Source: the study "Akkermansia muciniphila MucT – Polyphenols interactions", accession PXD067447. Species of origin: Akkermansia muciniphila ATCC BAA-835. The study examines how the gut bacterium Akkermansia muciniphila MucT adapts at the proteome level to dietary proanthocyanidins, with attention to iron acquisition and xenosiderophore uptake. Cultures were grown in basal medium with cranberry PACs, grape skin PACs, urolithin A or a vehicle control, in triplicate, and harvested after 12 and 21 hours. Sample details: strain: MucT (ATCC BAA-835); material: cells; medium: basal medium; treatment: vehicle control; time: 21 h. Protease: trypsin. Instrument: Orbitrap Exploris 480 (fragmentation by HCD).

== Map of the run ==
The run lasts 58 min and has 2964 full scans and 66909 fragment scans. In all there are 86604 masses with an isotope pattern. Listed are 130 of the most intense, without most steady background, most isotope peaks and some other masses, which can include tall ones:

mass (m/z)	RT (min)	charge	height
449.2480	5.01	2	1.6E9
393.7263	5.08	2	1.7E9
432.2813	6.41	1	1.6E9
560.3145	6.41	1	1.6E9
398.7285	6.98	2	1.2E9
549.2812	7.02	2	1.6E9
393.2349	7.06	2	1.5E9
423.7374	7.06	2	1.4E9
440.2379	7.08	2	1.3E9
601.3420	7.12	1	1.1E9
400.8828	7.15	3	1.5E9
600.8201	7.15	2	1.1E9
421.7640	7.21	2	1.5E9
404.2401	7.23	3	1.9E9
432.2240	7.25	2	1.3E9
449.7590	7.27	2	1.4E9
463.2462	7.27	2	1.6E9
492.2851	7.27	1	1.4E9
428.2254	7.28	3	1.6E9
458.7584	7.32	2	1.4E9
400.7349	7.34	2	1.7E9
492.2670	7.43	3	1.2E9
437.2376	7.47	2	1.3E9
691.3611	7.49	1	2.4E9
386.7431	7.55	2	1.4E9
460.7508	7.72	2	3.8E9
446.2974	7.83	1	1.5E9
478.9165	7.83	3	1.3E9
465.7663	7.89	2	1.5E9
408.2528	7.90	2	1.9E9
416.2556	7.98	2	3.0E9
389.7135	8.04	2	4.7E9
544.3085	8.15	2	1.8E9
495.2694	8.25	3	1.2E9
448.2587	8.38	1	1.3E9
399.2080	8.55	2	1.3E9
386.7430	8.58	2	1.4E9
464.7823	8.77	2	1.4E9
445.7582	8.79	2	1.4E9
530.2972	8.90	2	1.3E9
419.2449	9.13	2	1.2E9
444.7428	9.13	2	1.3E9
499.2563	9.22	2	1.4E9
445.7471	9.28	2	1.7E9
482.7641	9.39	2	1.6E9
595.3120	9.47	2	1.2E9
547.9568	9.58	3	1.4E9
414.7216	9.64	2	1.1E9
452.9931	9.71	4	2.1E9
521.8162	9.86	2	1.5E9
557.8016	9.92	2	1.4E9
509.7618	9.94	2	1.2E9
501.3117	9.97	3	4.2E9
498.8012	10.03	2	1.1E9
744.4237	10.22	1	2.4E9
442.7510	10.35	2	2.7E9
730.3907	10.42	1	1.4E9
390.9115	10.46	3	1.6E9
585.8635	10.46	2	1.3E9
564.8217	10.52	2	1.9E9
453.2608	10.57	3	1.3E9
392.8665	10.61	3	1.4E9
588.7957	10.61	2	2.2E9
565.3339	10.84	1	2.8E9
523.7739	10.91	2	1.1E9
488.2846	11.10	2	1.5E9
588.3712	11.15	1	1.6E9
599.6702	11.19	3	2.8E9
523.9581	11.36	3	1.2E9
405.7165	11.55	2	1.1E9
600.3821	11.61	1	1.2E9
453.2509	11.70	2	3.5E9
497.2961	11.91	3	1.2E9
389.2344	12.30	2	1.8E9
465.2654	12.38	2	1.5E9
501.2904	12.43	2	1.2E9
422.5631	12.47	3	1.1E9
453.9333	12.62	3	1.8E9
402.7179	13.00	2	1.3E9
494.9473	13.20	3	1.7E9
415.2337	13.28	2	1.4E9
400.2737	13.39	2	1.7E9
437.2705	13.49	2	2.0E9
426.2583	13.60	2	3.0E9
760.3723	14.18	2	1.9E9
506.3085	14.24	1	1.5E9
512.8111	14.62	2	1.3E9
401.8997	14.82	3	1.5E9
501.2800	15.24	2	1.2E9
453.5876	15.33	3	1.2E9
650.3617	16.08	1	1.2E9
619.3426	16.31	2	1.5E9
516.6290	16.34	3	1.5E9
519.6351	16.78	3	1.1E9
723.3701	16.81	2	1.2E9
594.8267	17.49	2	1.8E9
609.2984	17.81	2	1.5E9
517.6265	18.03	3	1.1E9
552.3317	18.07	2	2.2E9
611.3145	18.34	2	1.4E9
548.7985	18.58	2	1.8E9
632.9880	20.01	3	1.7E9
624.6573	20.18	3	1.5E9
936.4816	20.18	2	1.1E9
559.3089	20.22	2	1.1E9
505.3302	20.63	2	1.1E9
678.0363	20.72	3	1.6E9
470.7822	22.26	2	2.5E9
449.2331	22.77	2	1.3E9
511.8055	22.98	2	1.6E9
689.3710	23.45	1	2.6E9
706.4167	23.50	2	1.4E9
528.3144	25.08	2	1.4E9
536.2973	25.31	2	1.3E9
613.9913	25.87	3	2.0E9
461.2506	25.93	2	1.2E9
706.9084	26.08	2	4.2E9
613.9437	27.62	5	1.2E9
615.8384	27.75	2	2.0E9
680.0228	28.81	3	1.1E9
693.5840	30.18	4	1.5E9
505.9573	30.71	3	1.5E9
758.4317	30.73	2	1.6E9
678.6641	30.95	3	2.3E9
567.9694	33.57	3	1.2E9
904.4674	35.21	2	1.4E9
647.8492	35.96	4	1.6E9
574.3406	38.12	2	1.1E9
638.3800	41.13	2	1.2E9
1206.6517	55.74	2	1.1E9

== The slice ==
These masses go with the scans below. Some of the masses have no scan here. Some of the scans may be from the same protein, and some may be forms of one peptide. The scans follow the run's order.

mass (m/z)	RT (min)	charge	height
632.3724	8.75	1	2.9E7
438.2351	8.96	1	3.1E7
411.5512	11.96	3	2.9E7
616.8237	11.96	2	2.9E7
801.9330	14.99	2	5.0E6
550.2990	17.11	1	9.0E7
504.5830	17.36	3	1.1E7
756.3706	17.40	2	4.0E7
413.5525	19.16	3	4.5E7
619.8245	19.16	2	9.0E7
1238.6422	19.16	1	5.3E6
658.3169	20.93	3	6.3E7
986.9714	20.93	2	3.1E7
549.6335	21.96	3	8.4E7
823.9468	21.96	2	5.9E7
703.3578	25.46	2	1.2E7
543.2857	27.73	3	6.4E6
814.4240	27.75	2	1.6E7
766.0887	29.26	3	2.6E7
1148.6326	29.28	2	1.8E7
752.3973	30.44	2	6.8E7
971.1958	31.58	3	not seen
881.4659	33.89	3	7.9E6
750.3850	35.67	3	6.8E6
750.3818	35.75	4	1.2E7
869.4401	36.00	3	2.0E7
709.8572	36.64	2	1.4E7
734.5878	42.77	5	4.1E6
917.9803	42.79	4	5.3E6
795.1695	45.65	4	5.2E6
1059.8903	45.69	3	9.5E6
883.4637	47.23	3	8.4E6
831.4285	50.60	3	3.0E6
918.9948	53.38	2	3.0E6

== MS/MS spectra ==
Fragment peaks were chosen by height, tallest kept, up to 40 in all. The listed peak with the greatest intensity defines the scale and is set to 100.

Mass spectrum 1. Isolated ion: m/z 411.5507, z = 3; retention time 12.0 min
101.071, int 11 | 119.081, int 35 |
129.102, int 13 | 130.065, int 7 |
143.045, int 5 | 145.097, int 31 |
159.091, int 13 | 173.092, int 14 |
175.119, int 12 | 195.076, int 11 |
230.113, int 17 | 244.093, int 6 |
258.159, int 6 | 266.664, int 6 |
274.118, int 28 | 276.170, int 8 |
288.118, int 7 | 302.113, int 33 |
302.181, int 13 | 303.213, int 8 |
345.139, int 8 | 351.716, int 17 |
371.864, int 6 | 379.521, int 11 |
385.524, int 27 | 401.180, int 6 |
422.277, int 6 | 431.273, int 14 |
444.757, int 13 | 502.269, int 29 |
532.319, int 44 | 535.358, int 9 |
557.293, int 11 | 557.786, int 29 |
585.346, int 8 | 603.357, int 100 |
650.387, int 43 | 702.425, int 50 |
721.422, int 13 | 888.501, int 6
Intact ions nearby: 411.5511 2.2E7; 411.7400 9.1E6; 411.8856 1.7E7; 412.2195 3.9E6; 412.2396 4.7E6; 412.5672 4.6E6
ID: TQDWVATQKR
Match probability: 99%
Other contenders: none found
Explained peaks:
- 175.12: y1
- 303.21: y2
- 431.27: y3
- 532.32: y4
- 266.66: y4^2
- 603.36: y5
- 302.18: y5^2
- 702.43: y6
- 351.72: y6^2
- 888.50: y7
- 444.76: y7^2
- 502.27: y8^2
- 230.11: b2
- 345.14: b3
- 585.35: y5-18
- 557.29: y9-18^2
- 557.79: y9-17^2
- 244.09: int. QD
- 274.12: int. DW-28
- 302.11: int. DW
- 401.18: int. DWV
- 101.07: immonium Q
- 159.09: immonium W
Probable second peptide in the scan: TADIFKK, charge 2, m/z 411.74; its peaks: b2 173.09, b3 288.12, y3 422.28, y4 535.36, y5 650.39, y6 721.42

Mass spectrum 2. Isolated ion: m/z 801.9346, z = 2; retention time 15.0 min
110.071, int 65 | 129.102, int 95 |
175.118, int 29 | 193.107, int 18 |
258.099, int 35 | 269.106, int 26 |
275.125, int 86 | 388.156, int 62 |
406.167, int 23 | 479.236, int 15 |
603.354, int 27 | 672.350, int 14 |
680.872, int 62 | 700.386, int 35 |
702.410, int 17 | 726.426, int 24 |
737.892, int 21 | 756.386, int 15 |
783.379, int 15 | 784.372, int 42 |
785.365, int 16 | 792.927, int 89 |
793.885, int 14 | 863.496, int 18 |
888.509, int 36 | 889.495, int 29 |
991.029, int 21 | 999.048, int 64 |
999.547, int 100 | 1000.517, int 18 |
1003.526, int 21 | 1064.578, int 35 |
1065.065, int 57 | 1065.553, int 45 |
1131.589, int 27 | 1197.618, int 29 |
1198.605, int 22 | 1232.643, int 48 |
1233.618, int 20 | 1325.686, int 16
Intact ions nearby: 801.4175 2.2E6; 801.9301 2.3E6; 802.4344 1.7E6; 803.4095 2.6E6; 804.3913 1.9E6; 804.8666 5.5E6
Against scan 1, the neutral mass is about 370.22 Da heavier. Shared peaks include scan 1's y1, y5 and y7.
ID: EIKTQDWVATQKR
Match probability: 99%
Other contenders: none found
Explained peaks:
- 175.12: y1
- 603.35: y5
- 888.51: y7
- 1003.53: y8
- 1131.59: y9
- 1232.64: y10
- 680.87: y11^2
- 1000.52: b8
- 672.35: y11-17^2
- 792.93: precursor-18^2

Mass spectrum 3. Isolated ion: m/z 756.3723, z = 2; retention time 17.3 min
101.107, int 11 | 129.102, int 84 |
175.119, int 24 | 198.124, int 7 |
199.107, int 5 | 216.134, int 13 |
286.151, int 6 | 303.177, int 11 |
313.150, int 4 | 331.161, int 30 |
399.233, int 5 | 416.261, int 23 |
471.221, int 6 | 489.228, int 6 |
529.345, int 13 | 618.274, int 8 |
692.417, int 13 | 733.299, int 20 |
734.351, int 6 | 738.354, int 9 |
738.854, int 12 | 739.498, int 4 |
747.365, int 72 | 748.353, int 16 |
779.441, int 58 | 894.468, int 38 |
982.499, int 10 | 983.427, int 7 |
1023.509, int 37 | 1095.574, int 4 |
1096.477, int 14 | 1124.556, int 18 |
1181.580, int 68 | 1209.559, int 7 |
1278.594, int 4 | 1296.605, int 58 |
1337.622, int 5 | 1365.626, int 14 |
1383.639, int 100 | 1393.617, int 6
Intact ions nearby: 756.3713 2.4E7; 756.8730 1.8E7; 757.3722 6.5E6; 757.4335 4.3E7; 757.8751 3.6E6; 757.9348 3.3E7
ID: KSDGTEDSYILQR
Match probability: 99%
Other contenders: none found
Explained peaks:
- 175.12: y1
- 303.18: y2
- 416.26: y3
- 529.35: y4
- 779.44: y6
- 894.47: y7
- 1023.51: y8
- 1124.56: y9
- 1181.58: y10
- 1296.61: y11
- 1383.64: y12
- 216.13: b2
- 331.16: b3
- 489.23: b5
- 618.27: b6
- 733.30: b7
- 1096.48: b10
- 1209.56: b11
- 1337.62: b12
- 286.15: y2-17
- 399.23: y3-17
- 1278.59: y11-18
- 1365.63: y12-18
- 198.12: b2-18
- 199.11: b2-17
- 313.15: b3-18
- 471.22: b5-18
- 101.11: a1
- 747.37: precursor-18^2

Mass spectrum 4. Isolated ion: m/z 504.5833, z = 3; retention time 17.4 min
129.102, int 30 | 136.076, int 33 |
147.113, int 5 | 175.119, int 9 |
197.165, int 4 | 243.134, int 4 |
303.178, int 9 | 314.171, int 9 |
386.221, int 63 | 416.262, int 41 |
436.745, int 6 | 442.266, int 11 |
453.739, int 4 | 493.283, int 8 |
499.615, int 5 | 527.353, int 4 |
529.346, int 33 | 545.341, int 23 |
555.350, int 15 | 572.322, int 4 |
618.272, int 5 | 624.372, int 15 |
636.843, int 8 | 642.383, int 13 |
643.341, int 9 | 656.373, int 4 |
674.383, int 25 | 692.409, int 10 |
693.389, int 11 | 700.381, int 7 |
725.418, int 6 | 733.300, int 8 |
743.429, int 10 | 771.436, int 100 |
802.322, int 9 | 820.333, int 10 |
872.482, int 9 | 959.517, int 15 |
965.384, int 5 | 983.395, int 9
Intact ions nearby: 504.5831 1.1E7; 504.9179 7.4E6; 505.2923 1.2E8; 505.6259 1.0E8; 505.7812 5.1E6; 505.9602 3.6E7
The same neutral mass as scan 3, in a different charge state and at about the same time. Recurring here: that scan's b6, b7, y1, y2, y3 and y4.
ID: KSDGTEDSYILQR
Match probability: 99%
Other contenders: none found
Explained peaks:
- 175.12: y1
- 303.18: y2
- 416.26: y3
- 529.35: y4
- 692.41: y5
- 618.27: b6
- 733.30: b7
- 820.33: b8
- 983.40: b9
- 802.32: b8-18
- 965.38: b9-18
- 136.08: immonium Y
Probable second peptide in the scan: KLEALSTPELREK, charge 3, m/z 505.29; its peaks: y1 147.11, b4 442.27, y4 545.34, b5 555.35, b6 642.38, y5 674.38, b7 743.43, y6 771.44, y7 872.48, y8 959.52

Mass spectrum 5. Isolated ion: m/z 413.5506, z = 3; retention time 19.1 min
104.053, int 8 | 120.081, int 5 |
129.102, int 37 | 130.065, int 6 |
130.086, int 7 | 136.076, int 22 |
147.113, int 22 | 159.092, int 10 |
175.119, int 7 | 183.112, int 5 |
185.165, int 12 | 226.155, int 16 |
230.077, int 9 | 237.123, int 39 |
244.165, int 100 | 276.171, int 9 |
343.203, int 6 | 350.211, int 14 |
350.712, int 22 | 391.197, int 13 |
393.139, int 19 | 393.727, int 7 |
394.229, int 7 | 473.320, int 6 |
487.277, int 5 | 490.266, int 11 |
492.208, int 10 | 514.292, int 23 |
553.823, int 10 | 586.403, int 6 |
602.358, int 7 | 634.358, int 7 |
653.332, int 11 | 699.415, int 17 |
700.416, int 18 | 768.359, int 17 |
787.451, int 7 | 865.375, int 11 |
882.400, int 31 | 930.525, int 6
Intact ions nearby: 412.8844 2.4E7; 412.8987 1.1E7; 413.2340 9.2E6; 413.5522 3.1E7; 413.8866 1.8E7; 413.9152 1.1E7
ID: INDYVFKDPK
Match probability: 90%
Other contenders: none found
Explained peaks:
- 147.11: y1
- 244.17: y2
- 634.36: y5
- 129.10: y1-18
- 130.09: y1-17
- 226.16: y2-18
- 391.20: int. FKD
- 393.14: int. NDY
- 490.27: int. VFKD
- 492.21: int. NDYV
- 120.08: immonium F
- 136.08: immonium Y

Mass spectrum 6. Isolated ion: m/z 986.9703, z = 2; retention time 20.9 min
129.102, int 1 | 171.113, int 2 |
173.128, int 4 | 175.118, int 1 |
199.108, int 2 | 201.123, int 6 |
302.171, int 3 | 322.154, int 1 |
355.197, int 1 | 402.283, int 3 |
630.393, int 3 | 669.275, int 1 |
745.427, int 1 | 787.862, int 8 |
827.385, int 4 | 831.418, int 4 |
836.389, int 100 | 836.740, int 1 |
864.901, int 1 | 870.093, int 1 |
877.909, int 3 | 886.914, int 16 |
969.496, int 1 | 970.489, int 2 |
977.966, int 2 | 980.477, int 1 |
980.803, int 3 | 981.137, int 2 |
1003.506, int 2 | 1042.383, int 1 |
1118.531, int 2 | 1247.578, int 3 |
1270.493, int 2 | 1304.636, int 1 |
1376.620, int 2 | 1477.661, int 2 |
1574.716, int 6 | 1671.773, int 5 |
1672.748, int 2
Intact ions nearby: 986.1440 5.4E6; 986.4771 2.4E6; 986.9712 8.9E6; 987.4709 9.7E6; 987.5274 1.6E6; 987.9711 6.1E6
ID: TVTPPTEEDEEDLDKVR
Match probability: 99%
Other contenders: none found
Explained peaks:
- 175.12: y1
- 402.28: y3
- 630.39: y5
- 745.43: y6
- 1003.51: y8
- 1118.53: y9
- 1247.58: y10
- 1376.62: y11
- 1477.66: y12
- 1574.72: y13
- 787.86: y13^2
- 1671.77: y14
- 836.39: y14^2
- 886.91: y15^2
- 201.12: b2
- 302.17: b3
- 827.39: y14-18^2
- 877.91: y15-18^2
- 173.13: a2
- 977.97: precursor-18^2
- 171.11: int. TP-28
- 199.11: int. TP
- 669.28: int. PPTEED

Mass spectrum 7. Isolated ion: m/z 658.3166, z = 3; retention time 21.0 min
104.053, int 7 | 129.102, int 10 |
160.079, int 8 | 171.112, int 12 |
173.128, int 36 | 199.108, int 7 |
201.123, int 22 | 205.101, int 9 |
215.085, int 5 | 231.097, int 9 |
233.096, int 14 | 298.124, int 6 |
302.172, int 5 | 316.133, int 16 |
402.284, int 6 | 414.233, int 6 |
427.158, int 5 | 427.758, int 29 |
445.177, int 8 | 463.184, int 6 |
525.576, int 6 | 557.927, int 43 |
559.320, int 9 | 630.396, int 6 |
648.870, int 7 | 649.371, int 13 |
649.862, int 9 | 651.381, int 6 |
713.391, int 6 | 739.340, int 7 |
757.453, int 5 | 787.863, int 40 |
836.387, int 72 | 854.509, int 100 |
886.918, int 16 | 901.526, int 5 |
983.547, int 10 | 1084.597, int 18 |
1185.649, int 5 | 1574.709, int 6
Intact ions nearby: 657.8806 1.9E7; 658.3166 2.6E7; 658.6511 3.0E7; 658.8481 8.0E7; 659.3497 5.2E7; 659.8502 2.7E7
The same neutral mass as scan 6, at another charge and at about the same time. The peaks in common include that scan's b2, b3, y3, y5, y13, y13^2, y14^2 and y15^2.
ID: TVTPPTEEDEEDLDKVR
Match probability: 90%
Other contenders: none found
Explained peaks:
- 402.28: y3
- 630.40: y5
- 739.34: y12^2
- 1574.71: y13
- 787.86: y13^2
- 836.39: y14^2
- 557.93: y14^3
- 886.92: y15^2
- 201.12: b2
- 302.17: b3
- 173.13: a2
Probable second peptide in the scan: MTTEPVVQNLGK, charge 2, m/z 658.85; its peaks: b2 233.10, b4 463.18, y5 559.32, y8 854.51, y10 1084.60, y11 1185.65

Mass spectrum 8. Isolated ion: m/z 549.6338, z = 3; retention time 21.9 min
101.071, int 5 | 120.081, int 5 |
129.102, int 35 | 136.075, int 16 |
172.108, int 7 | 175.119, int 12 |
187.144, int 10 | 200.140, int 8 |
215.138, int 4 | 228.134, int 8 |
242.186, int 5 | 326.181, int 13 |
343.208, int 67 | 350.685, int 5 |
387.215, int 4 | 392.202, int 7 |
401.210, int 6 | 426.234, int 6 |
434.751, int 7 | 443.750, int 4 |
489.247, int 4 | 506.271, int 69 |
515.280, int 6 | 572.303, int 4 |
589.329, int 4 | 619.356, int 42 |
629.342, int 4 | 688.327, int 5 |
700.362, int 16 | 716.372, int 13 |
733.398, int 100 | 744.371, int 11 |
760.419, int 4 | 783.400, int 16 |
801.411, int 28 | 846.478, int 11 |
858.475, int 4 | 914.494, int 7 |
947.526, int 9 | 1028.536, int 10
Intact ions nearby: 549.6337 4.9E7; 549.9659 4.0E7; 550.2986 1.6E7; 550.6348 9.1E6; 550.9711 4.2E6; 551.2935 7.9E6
ID: LKDSAGQTLNLYPAR
Match probability: 98%
Other contenders: none found
Explained peaks:
- 175.12: y1
- 343.21: y3
- 172.11: y3^2
- 506.27: y4
- 619.36: y5
- 733.40: y6
- 846.48: y7
- 947.53: y8
- 242.19: b2
- 515.28: b5
- 572.30: b6
- 700.36: b7
- 350.69: b7^2
- 801.41: b8
- 401.21: b8^2
- 914.49: b9
- 1028.54: b10
- 326.18: y3-17
- 489.25: y4-17
- 716.37: y6-17
- 426.23: b4-18
- 783.40: b8-18
- 392.20: b8-18^2
- 187.14: int. TL-28
- 200.14: int. LN-28
- 215.14: int. TL
- 228.13: int. LN
- 101.07: immonium Q
- 136.08: immonium Y

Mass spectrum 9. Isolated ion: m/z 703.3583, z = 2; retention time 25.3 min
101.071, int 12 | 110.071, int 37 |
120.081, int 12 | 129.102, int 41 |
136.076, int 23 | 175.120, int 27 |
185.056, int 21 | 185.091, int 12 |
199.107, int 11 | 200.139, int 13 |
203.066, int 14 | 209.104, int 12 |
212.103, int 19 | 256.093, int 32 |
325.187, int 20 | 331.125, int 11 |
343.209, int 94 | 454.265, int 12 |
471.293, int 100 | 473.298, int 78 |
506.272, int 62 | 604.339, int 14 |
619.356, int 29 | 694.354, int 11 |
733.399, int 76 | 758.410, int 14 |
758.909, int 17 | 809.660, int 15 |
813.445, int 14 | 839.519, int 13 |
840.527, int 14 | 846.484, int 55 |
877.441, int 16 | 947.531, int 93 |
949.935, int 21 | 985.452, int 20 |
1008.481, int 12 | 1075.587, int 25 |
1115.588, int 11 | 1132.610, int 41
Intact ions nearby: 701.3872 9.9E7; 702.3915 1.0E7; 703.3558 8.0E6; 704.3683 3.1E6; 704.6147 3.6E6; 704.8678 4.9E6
Compared with scan 8, the neutral mass is about 241.18 Da lighter. Shared peaks include that scan's y1, y3, y4, y5, y6, y7 and y8. Moved by the same mass: scan 8's b6 to 331.13 (b4 here).
ID: DSAGQTLNLYPAR
Match probability: 99%
Other contenders: none found
Explained peaks:
- 175.12: y1
- 343.21: y3
- 506.27: y4
- 619.36: y5
- 733.40: y6
- 846.48: y7
- 947.53: y8
- 1075.59: y9
- 1132.61: y10
- 203.07: b2
- 331.13: b4
- 1115.59: y10-17
- 185.06: b2-18
- 256.09: b3-18
- 694.35: precursor-18^2
- 101.07: immonium Q
- 136.08: immonium Y

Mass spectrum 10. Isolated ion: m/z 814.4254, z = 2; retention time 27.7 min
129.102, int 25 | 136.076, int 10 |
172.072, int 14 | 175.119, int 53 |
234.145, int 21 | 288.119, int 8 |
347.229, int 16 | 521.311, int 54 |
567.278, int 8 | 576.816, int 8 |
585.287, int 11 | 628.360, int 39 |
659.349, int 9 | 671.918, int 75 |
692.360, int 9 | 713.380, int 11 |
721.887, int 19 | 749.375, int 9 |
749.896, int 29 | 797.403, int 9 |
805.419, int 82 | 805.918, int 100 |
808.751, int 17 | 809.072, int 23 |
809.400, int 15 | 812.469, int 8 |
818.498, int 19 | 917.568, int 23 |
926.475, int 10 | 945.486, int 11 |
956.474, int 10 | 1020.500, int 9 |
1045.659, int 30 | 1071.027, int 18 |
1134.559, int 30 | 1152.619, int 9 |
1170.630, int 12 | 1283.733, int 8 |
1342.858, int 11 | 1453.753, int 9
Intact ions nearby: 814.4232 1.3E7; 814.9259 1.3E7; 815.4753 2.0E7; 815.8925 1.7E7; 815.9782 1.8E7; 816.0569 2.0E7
ID: EQDVDRLLNLQER
Match probability: 90%
Other contenders: none found
Explained peaks:
- 175.12: y1
- 659.35: y5
- 521.31: y8^2
- 628.36: y10^2
- 749.90: y12^2
- 805.42: precursor-18^2
- 805.92: precursor-17^2

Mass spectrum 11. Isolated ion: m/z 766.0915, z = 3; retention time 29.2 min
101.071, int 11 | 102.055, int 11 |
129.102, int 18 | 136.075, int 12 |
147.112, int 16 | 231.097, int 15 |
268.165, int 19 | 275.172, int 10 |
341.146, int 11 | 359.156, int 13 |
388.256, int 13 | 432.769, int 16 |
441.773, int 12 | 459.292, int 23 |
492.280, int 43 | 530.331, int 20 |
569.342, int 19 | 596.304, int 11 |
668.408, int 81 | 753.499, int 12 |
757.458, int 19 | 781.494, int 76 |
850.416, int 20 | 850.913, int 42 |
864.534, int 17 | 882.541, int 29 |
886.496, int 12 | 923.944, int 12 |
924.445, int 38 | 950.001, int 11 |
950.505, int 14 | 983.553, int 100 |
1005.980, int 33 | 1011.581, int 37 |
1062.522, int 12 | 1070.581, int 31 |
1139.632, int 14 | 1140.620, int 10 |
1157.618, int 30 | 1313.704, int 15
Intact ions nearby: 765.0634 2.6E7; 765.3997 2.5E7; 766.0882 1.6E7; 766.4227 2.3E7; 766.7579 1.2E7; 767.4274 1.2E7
ID: IRDALVITEQSSPENLAALQK
Match probability: 99%
Other contenders: none found
Explained peaks:
- 147.11: y1
- 275.17: y2
- 388.26: y3
- 459.29: y4
- 530.33: y5
- 757.46: y7
- 886.50: y8
- 983.55: y9
- 492.28: y9^2
- 1070.58: y10
- 1157.62: y11
- 569.34: b5
- 668.41: b6
- 781.49: b7
- 882.54: b8
- 441.77: b8^2
- 1011.58: b9
- 1139.63: b10
- 1313.70: b12
- 129.10: y1-18
- 864.53: b8-18
- 432.77: b8-18^2
- 753.50: a7
- 231.10: int. TE
- 341.15: int. PEN
- 359.16: int. TEQ
- 596.30: int. PENLAA
- 101.07: immonium Q
- 102.06: immonium E

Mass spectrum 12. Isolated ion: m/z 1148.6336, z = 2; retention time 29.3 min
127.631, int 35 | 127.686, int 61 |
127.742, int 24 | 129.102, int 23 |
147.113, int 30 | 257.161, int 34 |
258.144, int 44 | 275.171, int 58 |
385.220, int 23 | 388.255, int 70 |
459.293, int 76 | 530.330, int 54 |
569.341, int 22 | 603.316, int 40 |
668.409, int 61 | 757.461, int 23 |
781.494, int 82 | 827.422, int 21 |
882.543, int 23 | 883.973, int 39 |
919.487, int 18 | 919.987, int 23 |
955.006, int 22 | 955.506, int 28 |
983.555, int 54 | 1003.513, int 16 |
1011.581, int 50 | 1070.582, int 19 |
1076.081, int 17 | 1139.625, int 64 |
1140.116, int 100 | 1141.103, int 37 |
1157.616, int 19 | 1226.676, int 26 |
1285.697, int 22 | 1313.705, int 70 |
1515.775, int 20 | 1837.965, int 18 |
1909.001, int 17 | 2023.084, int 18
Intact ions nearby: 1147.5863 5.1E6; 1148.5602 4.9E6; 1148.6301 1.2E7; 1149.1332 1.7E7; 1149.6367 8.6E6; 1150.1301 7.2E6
The same neutral mass as scan 11, in a different charge state and at about the same time. The peaks in common include that scan's y2, y3, y4, y5, y7, y9, y10 and y11.
ID: IRDALVITEQSSPENLAALQK
Match probability: 99%
Other contenders: none found
Explained peaks:
- 147.11: y1
- 275.17: y2
- 388.26: y3
- 459.29: y4
- 530.33: y5
- 757.46: y7
- 983.56: y9
- 1070.58: y10
- 1157.62: y11
- 1515.78: y14
- 385.22: b3
- 569.34: b5
- 668.41: b6
- 781.49: b7
- 882.54: b8
- 1011.58: b9
- 1226.68: b11
- 1313.71: b12
- 827.42: b15^2
- 883.97: b16^2
- 1837.97: b17
- 919.49: b17^2
- 1909.00: b18
- 955.01: b18^2
- 129.10: y1-18
- 257.16: y2-18
- 258.14: y2-17
- 1140.12: precursor-17^2
- 919.99: b17^2 M+1
- 955.51: b18^2 M+1

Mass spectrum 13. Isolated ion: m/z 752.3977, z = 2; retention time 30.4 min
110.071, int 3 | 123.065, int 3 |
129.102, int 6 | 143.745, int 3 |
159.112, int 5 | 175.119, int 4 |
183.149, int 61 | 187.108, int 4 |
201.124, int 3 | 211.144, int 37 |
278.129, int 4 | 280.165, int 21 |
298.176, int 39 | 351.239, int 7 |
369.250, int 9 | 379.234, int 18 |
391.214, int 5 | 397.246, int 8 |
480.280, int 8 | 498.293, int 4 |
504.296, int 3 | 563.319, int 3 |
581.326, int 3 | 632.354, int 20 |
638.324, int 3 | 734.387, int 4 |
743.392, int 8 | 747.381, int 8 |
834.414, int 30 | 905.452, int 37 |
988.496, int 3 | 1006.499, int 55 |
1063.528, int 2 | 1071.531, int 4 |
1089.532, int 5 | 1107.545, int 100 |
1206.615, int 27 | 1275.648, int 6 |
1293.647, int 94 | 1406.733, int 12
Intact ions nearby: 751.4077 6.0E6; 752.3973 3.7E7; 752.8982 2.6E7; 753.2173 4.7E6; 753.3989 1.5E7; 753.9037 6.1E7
ID: PLSVTTASDQLLCR
Match probability: 99%
Other contenders: none found
Explained peaks:
- 175.12: y1
- 278.13: y2
- 391.21: y3
- 504.30: y4
- 632.35: y5
- 747.38: y6
- 834.41: y7
- 905.45: y8
- 1006.50: y9
- 1107.55: y10
- 1206.62: y11
- 1293.65: y12
- 1406.73: y13
- 211.14: b2
- 298.18: b3
- 397.25: b4
- 498.29: b5
- 988.50: y9-18
- 1089.53: y10-18
- 638.32: y12-18^2
- 280.17: b3-18
- 379.23: b4-18
- 480.28: b5-18
- 581.33: b6-18
- 183.15: a2
- 369.25: a4
- 743.39: precursor-18^2
- 159.11: int. SV-28
- 187.11: int. SV
- 201.12: int. LS

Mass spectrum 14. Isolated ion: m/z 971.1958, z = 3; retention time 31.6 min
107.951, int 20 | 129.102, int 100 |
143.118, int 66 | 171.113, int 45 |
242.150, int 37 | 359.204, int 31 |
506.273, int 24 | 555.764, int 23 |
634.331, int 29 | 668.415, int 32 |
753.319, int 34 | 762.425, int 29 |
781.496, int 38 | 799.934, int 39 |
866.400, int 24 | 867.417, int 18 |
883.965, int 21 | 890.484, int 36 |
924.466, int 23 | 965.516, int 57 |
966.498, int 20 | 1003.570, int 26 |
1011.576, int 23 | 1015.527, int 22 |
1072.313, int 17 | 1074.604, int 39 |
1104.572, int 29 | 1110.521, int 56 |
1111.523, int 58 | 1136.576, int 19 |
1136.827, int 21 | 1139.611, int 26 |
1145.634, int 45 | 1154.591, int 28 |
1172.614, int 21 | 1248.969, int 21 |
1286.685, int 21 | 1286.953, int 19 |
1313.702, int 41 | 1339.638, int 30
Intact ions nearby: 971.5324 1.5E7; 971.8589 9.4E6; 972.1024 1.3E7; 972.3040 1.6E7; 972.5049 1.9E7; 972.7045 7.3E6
Relative to scan 11, this peptide measures about 615.31 Da heavier. Shared peaks include that scan's b6, b7, b9 and b12. Moved by the same mass: scan 11's y1 to 762.43 (y6 here), y2 to 890.48 (y7 here), y3 to 1003.57 (y8 here), y4 to 1074.60 (y9 here), y5 to 1145.63 (y10 here).
ID: IRDALVITEQSSPENLAALQKQFPSR
Match probability: 99%
Other contenders: none found
Explained peaks:
- 359.20: y3
- 506.27: y4
- 634.33: y5
- 762.43: y6
- 890.48: y7
- 1003.57: y8
- 1074.60: y9
- 1145.63: y10
- 799.93: y14^2
- 1015.53: y18^2
- 668.42: b6
- 781.50: b7
- 1011.58: b9
- 1313.70: b12
- 883.97: b16^2
- 1139.61: b21^2
- 965.52: precursor-17^3
- 242.15: int. LQ

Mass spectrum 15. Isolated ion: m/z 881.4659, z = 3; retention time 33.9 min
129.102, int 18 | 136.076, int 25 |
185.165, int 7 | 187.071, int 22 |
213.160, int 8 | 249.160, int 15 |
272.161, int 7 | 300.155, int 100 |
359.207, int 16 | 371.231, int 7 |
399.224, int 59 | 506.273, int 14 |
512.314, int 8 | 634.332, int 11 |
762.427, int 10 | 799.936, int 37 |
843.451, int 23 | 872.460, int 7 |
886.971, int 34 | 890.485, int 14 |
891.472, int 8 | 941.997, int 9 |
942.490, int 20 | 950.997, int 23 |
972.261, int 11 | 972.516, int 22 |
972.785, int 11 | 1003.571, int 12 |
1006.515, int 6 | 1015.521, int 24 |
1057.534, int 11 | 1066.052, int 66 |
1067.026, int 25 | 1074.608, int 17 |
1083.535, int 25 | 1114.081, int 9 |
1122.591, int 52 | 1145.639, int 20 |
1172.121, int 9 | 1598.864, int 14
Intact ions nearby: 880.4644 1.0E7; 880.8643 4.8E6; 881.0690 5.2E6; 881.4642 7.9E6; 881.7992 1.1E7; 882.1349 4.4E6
Against scan 14, this peptide measures about 269.19 Da lighter. The peaks in common include that scan's y5, y6, y7, y8, y9, y10, y14^2 and y18^2. Moved by the same mass: that scan's b6 to 399.22 (b4 here), b7 to 512.31 (b5 here).
ID: DALVITEQSSPENLAALQKQFPSR
Match probability: 99%
Other contenders: none found
Explained peaks:
- 359.21: y3
- 506.27: y4
- 634.33: y5
- 762.43: y6
- 890.49: y7
- 1003.57: y8
- 1074.61: y9
- 1145.64: y10
- 1598.86: y14
- 799.94: y14^2
- 843.45: y15^2
- 886.97: y16^2
- 951.00: y17^2
- 1015.52: y18^2
- 1066.05: y19^2
- 1122.59: y20^2
- 1172.12: y21^2
- 187.07: b2
- 300.16: b3
- 399.22: b4
- 512.31: b5
- 942.00: y17-18^2
- 942.49: y17-17^2
- 1006.52: y18-18^2
- 1057.53: y19-17^2
- 1114.08: y20-17^2
- 272.16: a3
- 371.23: a4
- 185.17: int. LV-28
- 213.16: int. LV

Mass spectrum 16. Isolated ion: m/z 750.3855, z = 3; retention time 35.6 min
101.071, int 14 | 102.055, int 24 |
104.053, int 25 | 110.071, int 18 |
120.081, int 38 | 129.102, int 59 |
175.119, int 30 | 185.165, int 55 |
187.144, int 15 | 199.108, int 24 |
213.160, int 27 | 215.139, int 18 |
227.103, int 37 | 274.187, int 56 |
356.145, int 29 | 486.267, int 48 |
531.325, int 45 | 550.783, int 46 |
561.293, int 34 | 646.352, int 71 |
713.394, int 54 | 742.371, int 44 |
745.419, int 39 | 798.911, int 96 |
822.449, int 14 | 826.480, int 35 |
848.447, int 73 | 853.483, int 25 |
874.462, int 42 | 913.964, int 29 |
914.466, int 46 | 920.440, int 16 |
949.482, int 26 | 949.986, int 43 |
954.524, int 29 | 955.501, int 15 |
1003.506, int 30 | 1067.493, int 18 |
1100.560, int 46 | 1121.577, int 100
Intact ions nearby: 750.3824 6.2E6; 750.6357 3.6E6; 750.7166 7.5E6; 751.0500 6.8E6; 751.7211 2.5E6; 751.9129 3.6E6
ID: LVEC(+71.04)IEQELPAMEQYVKR
Match probability: 35%
Other contenders: none found
Explained peaks:
- 175.12: y1
- 822.45: y6
- 1121.58: y9
- 561.29: y9^2
- 213.16: b2
- 185.17: a2
- 101.07: immonium Q
- 102.06: immonium E
- 104.05: immonium M

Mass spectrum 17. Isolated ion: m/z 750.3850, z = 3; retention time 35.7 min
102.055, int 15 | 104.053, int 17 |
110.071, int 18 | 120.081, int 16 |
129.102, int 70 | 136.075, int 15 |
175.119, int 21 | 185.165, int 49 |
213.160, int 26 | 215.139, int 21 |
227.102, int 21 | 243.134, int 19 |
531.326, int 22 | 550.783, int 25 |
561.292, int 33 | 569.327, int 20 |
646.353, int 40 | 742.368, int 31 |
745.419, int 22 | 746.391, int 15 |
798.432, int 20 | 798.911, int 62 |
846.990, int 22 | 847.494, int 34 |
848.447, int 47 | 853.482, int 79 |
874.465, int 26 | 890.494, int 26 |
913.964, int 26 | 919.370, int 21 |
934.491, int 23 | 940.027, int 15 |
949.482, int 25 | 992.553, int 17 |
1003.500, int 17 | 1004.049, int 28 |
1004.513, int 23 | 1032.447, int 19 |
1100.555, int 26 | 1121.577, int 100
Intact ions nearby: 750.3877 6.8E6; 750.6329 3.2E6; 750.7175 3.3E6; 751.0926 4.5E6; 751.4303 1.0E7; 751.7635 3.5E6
ID: LVEC(+71.04)IEQELPAMEQYVKR
Match probability: 35%
Other contenders: none found
Explained peaks:
- 175.12: y1
- 1121.58: y9
- 561.29: y9^2
- 746.39: y12^2
- 213.16: b2
- 185.17: a2
- 102.06: immonium E
- 104.05: immonium M
- 136.08: immonium Y

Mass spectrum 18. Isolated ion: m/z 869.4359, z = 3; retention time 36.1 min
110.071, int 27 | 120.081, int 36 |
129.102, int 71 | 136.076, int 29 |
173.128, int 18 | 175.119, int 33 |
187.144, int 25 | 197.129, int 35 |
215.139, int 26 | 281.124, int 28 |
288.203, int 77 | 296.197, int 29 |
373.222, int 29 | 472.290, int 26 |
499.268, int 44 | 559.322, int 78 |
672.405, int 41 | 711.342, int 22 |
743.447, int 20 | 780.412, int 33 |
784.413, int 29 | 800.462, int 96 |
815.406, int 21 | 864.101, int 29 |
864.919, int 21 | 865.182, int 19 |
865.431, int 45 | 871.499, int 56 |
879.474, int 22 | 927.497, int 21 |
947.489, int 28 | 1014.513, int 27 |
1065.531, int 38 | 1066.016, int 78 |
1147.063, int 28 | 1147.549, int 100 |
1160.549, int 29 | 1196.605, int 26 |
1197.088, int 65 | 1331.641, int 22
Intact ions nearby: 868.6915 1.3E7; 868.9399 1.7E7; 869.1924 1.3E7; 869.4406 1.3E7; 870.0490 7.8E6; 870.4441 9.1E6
ID: ITVYCDDEEDALALKKYFGGTVR
Match probability: 60%
Other contenders: none found
Explained peaks:
- 175.12: y1
- 927.50: y8
- 1065.53: y19^2
- 1147.06: y20^2
- 215.14: b2
- 947.49: y17-18^2
- 197.13: b2-18
- 296.20: b3-18
- 187.14: a2
- 120.08: immonium F
- 136.08: immonium Y

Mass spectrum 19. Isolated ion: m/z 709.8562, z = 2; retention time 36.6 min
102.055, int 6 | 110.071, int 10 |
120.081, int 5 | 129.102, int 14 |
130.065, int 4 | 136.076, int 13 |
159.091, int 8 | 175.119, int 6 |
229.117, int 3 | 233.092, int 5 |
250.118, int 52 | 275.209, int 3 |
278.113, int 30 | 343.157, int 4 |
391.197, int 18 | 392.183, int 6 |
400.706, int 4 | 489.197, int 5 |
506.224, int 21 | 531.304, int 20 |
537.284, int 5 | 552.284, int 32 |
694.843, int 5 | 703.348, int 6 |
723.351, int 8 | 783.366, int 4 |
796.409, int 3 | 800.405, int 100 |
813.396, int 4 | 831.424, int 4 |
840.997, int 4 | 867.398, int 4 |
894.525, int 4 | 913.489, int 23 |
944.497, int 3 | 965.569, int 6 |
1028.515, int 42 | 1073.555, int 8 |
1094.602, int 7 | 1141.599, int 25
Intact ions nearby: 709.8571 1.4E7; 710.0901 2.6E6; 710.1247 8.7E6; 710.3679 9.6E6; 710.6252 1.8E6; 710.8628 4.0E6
ID: NYIDIPGDGIWR
Match probability: 99%
Other contenders: none found
Explained peaks:
- 175.12: y1
- 531.30: y4
- 703.35: y6
- 800.41: y7
- 400.71: y7^2
- 913.49: y8
- 1028.52: y9
- 1141.60: y10
- 278.11: b2
- 391.20: b3
- 506.22: b4
- 489.20: b4-17
- 250.12: a2
- 229.12: int. ID
- 392.18: int. YID
- 136.08: immonium Y
- 159.09: immonium W

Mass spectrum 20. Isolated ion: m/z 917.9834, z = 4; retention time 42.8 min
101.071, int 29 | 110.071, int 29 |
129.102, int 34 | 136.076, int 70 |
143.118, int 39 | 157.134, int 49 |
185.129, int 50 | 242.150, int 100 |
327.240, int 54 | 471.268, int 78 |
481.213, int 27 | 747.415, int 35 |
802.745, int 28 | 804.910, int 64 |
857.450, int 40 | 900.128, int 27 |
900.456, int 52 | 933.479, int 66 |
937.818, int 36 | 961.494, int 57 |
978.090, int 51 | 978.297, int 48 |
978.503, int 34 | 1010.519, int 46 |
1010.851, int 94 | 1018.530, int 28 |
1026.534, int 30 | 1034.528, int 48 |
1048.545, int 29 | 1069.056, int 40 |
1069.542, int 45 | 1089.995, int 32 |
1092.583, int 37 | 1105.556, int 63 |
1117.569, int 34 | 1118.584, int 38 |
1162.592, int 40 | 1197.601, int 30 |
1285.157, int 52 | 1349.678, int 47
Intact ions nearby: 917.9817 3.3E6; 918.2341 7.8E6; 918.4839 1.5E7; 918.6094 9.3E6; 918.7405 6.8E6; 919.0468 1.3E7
ID: IAGIGDLFAIEGEFVTGKEIPSGHINTTYKATYR
Match probability: 90%
Other contenders: none found
Explained peaks:
- 1117.57: y9
- 804.91: y14^2
- 1018.53: y18^2
- 1069.06: y19^2
- 1118.58: y20^2
- 1285.16: y23^2
- 1349.68: y24^2
- 900.13: y24^3
- 937.82: y25^3
- 961.49: y26^3
- 1010.52: y27^3
- 1105.56: y30^3
- 185.13: b2
- 242.15: b3
- 157.13: a2
- 110.07: immonium H
- 136.08: immonium Y
- 900.46: y24^3 M+1
- 1010.85: y27^3 M+1

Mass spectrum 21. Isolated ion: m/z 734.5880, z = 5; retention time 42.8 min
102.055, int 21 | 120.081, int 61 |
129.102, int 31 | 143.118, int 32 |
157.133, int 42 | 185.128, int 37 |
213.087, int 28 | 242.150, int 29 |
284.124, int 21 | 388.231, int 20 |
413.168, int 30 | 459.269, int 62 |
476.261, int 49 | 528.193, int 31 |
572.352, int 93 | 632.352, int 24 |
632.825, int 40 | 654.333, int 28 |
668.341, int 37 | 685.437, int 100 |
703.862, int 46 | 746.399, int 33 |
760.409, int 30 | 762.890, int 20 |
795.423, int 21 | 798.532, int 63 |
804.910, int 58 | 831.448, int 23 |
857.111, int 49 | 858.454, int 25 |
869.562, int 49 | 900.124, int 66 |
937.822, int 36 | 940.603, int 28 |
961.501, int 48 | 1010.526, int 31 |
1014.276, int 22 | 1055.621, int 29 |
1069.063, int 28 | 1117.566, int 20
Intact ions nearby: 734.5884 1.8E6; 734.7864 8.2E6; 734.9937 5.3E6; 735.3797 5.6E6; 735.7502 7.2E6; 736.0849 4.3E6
Same neutral mass as scan 20, at another charge and at about the same time. Recurring here: scan 20's b3, y9, y14^2, y19^2, y24^3, y25^3, y26^3 and y27^3.
ID: IAGIGDLFAIEGEFVTGKEIPSGHINTTYKATYR
Match probability: 90%
Other contenders: none found
Explained peaks:
- 1117.57: y9
- 804.91: y14^2
- 1069.06: y19^2
- 857.11: y23^3
- 900.12: y24^3
- 937.82: y25^3
- 961.50: y26^3
- 1010.53: y27^3
- 185.13: b2
- 242.15: b3
- 703.86: y12-18^2
- 157.13: a2
- 102.06: immonium E
- 120.08: immonium F
Probable second peptide in the scan: VPDVKVVPDAEDAALLLANVR, charge 3, m/z 735.42; its peaks: y3 388.23, y4 459.27, y5 572.35, y6 685.44, y8 869.56, y9 940.60, y10 1055.62

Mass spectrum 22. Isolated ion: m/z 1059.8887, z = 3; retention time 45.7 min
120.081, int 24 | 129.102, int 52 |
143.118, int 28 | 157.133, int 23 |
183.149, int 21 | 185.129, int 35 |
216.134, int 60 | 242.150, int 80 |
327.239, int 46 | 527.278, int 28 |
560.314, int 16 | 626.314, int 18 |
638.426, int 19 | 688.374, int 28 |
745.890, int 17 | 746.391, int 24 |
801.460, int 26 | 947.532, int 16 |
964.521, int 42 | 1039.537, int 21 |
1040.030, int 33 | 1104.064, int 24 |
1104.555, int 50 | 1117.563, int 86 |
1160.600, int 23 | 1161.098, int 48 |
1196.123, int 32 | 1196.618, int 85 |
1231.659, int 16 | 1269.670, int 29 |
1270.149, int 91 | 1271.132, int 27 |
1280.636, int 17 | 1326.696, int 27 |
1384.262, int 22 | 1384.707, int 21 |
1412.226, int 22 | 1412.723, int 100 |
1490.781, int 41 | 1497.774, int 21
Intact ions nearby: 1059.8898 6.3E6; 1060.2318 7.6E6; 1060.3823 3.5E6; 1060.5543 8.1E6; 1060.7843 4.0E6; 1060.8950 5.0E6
Compared with scan 21, this peptide measures about 491.26 Da lighter. Recurring here: scan 21's b2 and b3. Moved by the same mass: scan 21's y9 to 626.31 (y5 here).
ID: IAGIGDLFAIEGEFVTGKEIPSGHINTTYK
Match probability: 90%
Other contenders: none found
Explained peaks:
- 626.31: y5
- 1117.56: y10
- 1039.54: y19^2
- 1104.06: y20^2
- 1160.60: y21^2
- 1196.12: y22^2
- 1269.67: y23^2
- 1412.23: y26^2
- 185.13: b2
- 242.15: b3
- 527.28: b6
- 129.10: y1-18
- 157.13: a2
- 120.08: immonium F
- 1040.03: y19^2 M+1
- 1161.10: y21^2 M+1
- 1196.62: y22^2 M+1

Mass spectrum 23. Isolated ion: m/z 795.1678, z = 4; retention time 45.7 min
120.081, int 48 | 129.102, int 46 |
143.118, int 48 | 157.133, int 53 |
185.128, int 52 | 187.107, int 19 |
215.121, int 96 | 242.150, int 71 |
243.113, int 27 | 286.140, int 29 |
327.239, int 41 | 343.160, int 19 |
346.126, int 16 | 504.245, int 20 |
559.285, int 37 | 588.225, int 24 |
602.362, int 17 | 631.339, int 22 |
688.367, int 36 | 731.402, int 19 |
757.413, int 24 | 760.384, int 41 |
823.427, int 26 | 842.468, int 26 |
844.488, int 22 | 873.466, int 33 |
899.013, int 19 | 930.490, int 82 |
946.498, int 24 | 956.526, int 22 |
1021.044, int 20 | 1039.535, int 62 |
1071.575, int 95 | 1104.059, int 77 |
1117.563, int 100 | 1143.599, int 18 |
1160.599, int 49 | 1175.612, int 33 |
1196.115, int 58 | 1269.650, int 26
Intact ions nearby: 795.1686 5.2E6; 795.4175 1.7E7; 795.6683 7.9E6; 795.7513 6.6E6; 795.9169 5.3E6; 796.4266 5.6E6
Same neutral mass as scan 22, at another charge and at about the same time. The peaks in common include scan 22's b2, b3, y10, y19^2, y20^2, y21^2, y22^2 and y23^2.
ID: IAGIGDLFAIEGEFVTGKEIPSGHINTTYK
Match probability: 90%
Other contenders: none found
Explained peaks:
- 1117.56: y10
- 559.29: y10^2
- 823.43: y15^2
- 946.50: y17^2
- 631.34: y17^3
- 1039.54: y19^2
- 1104.06: y20^2
- 1160.60: y21^2
- 1196.12: y22^2
- 1269.65: y23^2
- 185.13: b2
- 242.15: b3
- 129.10: y1-18
- 157.13: a2
- 286.14: int. IGD
- 343.16: int. GIGD
- 120.08: immonium F

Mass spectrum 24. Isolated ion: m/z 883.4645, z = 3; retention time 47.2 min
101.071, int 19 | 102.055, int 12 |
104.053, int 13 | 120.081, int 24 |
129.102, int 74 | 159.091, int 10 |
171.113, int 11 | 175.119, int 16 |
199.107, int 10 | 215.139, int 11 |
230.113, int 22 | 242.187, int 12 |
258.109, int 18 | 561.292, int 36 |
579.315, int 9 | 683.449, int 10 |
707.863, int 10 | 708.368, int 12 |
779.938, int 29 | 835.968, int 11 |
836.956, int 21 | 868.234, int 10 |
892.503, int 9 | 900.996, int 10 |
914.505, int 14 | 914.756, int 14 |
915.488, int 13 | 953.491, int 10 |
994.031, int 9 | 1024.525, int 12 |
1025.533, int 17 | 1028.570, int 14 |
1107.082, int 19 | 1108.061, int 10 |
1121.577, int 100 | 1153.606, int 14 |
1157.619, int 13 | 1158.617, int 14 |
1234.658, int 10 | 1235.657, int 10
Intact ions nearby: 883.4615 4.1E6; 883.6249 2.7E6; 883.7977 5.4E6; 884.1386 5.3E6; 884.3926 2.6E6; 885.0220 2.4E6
ID: TQLKLVECIEQELPAMEQYVKR
Match probability: 99%
Other contenders: none found
Explained peaks:
- 175.12: y1
- 953.49: y7
- 1024.53: y8
- 1121.58: y9
- 561.29: y9^2
- 1234.66: y10
- 1153.61: y19^2
- 230.11: b2
- 683.45: b6
- 915.49: b8
- 1028.57: b9
- 1157.62: b10
- 579.32: b10^2
- 707.86: b12^2
- 242.19: int. LK
- 258.11: int. EQ
- 101.07: immonium Q
- 102.06: immonium E
- 104.05: immonium M
- 708.37: b12^2 M+1
- 1158.62: b10 M+1
- 1235.66: y10 M+1

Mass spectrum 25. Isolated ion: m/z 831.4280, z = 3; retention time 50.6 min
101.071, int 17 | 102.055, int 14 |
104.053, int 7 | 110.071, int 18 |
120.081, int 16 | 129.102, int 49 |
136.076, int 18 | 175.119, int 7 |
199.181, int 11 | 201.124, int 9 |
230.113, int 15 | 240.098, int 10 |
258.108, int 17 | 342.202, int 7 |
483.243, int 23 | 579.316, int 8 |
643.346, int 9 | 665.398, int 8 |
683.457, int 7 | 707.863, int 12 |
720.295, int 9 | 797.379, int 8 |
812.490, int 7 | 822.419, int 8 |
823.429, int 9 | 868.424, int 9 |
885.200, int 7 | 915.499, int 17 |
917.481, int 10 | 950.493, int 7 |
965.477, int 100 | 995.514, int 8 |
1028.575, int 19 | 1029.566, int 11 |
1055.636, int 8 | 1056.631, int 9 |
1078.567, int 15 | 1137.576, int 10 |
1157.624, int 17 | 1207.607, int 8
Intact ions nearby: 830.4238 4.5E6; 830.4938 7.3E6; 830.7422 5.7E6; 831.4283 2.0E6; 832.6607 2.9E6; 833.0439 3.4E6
Against scan 24, this peptide measures about 156.11 Da lighter. Recurring here: scan 24's b2, b8, b9, b10, b10^2 and b12^2. Moved by the same mass, divided by the ion's charge: scan 24's y8 to 868.42 (y7 here), y9 to 965.48 (y8 here), y9^2 to 483.24 (y8^2 here), y10 to 1078.57 (y9 here).
ID: TQLKLVECIEQELPAMEQYVK
Match probability: 99%
Other contenders: none found
Explained peaks:
- 868.42: y7
- 965.48: y8
- 483.24: y8^2
- 1078.57: y9
- 1207.61: y10
- 230.11: b2
- 812.49: b7
- 915.50: b8
- 1028.58: b9
- 1157.62: b10
- 579.32: b10^2
- 643.35: b11^2
- 707.86: b12^2
- 129.10: y1-18
- 240.10: int. EQ-18
- 258.11: int. EQ
- 342.20: int. LVE
- 101.07: immonium Q
- 102.06: immonium E
- 104.05: immonium M
- 136.08: immonium Y

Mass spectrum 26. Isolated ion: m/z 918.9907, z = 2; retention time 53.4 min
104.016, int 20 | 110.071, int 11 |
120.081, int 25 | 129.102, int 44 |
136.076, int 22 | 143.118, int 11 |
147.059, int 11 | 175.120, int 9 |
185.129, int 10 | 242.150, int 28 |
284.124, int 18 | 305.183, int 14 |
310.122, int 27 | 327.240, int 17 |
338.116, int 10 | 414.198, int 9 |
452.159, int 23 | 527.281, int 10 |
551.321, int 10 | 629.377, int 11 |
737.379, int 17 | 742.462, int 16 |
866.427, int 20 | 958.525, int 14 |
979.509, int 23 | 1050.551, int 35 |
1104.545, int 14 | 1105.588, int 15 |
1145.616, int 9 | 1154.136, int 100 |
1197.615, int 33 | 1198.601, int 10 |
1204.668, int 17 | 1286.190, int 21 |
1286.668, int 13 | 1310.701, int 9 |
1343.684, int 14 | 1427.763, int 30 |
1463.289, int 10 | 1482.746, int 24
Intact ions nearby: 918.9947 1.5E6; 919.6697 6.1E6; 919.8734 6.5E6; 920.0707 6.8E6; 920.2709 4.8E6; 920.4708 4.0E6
Relative to scan 22, this peptide measures about 1340.68 Da lighter. Shared peaks include scan 22's b2, b3 and b6.
ID: IAGIGDLFAIEGEFVTGK
Match probability: 99%
Other contenders: none found
Explained peaks:
- 305.18: y3
- 551.32: y5
- 737.38: y7
- 866.43: y8
- 979.51: y9
- 1050.55: y10
- 1197.62: y11
- 1310.70: y12
- 1482.75: y14
- 185.13: b2
- 242.15: b3
- 527.28: b6
- 1286.67: b13
- 129.10: y1-18
- 120.08: immonium F

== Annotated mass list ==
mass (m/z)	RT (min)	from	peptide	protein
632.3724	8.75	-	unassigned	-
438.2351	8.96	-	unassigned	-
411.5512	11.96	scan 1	TQDWVATQKR	Ribosomal L11 methyltransferase (B2ULZ5)
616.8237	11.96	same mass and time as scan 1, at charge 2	TQDWVATQKR	Ribosomal L11 methyltransferase (B2ULZ5)
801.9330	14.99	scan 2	EIKTQDWVATQKR	Ribosomal L11 methyltransferase (B2ULZ5)
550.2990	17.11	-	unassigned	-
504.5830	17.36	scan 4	KSDGTEDSYILQR	Aminoglycoside phosphotransferase (B2UQ31)
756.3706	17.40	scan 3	KSDGTEDSYILQR	Aminoglycoside phosphotransferase (B2UQ31)
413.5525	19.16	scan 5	INDYVFKDPK	Aminoglycoside phosphotransferase (B2UQ31)
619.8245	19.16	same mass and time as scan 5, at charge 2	INDYVFKDPK	Aminoglycoside phosphotransferase (B2UQ31)
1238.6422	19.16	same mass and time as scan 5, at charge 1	INDYVFKDPK	Aminoglycoside phosphotransferase (B2UQ31)
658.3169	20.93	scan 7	TVTPPTEEDEEDLDKVR	Aminoglycoside phosphotransferase (B2UQ31)
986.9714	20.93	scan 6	TVTPPTEEDEEDLDKVR	Aminoglycoside phosphotransferase (B2UQ31)
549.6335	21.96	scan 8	LKDSAGQTLNLYPAR	Aminoglycoside phosphotransferase (B2UQ31)
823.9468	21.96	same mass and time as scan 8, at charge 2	LKDSAGQTLNLYPAR	Aminoglycoside phosphotransferase (B2UQ31)
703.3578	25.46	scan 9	DSAGQTLNLYPAR	Aminoglycoside phosphotransferase (B2UQ31)
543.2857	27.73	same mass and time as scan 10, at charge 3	EQDVDRLLNLQER	Aminoglycoside phosphotransferase (B2UQ31)
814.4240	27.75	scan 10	EQDVDRLLNLQER	Aminoglycoside phosphotransferase (B2UQ31)
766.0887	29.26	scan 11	IRDALVITEQSSPENLAALQK	Ribosomal L11 methyltransferase (B2ULZ5)
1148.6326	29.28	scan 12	IRDALVITEQSSPENLAALQK	Ribosomal L11 methyltransferase (B2ULZ5)
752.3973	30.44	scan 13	PLSVTTASDQLLCR	Aminoglycoside phosphotransferase (B2UQ31)
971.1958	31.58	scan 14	IRDALVITEQSSPENLAALQKQFPSR	Ribosomal L11 methyltransferase (B2ULZ5)
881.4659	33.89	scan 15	DALVITEQSSPENLAALQKQFPSR	Ribosomal L11 methyltransferase (B2ULZ5)
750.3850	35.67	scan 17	LVEC(+71.04)IEQELPAMEQYVKR (only a guess)	Aminoglycoside phosphotransferase (B2UQ31), if the peptide is right
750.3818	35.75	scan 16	LVEC(+71.04)IEQELPAMEQYVKR (only a guess)	Aminoglycoside phosphotransferase (B2UQ31), if the peptide is right
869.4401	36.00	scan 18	ITVYCDDEEDALALKKYFGGTVR (uncertain)	Ribosomal L11 methyltransferase (B2ULZ5), if the peptide is right
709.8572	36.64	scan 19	NYIDIPGDGIWR	Aminoglycoside phosphotransferase (B2UQ31)
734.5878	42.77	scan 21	IAGIGDLFAIEGEFVTGKEIPSGHINTTYKATYR	Aminoglycoside phosphotransferase (B2UQ31)
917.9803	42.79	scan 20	IAGIGDLFAIEGEFVTGKEIPSGHINTTYKATYR	Aminoglycoside phosphotransferase (B2UQ31)
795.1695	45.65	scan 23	IAGIGDLFAIEGEFVTGKEIPSGHINTTYK	Aminoglycoside phosphotransferase (B2UQ31)
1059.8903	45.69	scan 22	IAGIGDLFAIEGEFVTGKEIPSGHINTTYK	Aminoglycoside phosphotransferase (B2UQ31)
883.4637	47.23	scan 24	TQLKLVECIEQELPAMEQYVKR	Aminoglycoside phosphotransferase (B2UQ31)
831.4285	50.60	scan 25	TQLKLVECIEQELPAMEQYVK	Aminoglycoside phosphotransferase (B2UQ31)
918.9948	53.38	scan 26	IAGIGDLFAIEGEFVTGK	Aminoglycoside phosphotransferase (B2UQ31)

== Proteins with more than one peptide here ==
- Scans 1, 2, 11, 12, 14 and 15: 5 peptides of Ribosomal L11 methyltransferase (Amuc_1619, B2ULZ5). These scans cover residues 63-75 and 83-108 of its 286 residues. Scan 18 may belong here too.
- Scans 3, 4, 5, 6, 7, 8, 9, 10, 13, 19, 20, 21, 22, 23, 24, 25 and 26: 13 peptides of Aminoglycoside phosphotransferase (Amuc_0729, B2UQ31). These scans cover residues 4-74, 95-109, 113-124, 209-221, 271-287 and 356-377 of its 385 residues. Scans 16 and 17 may belong here too.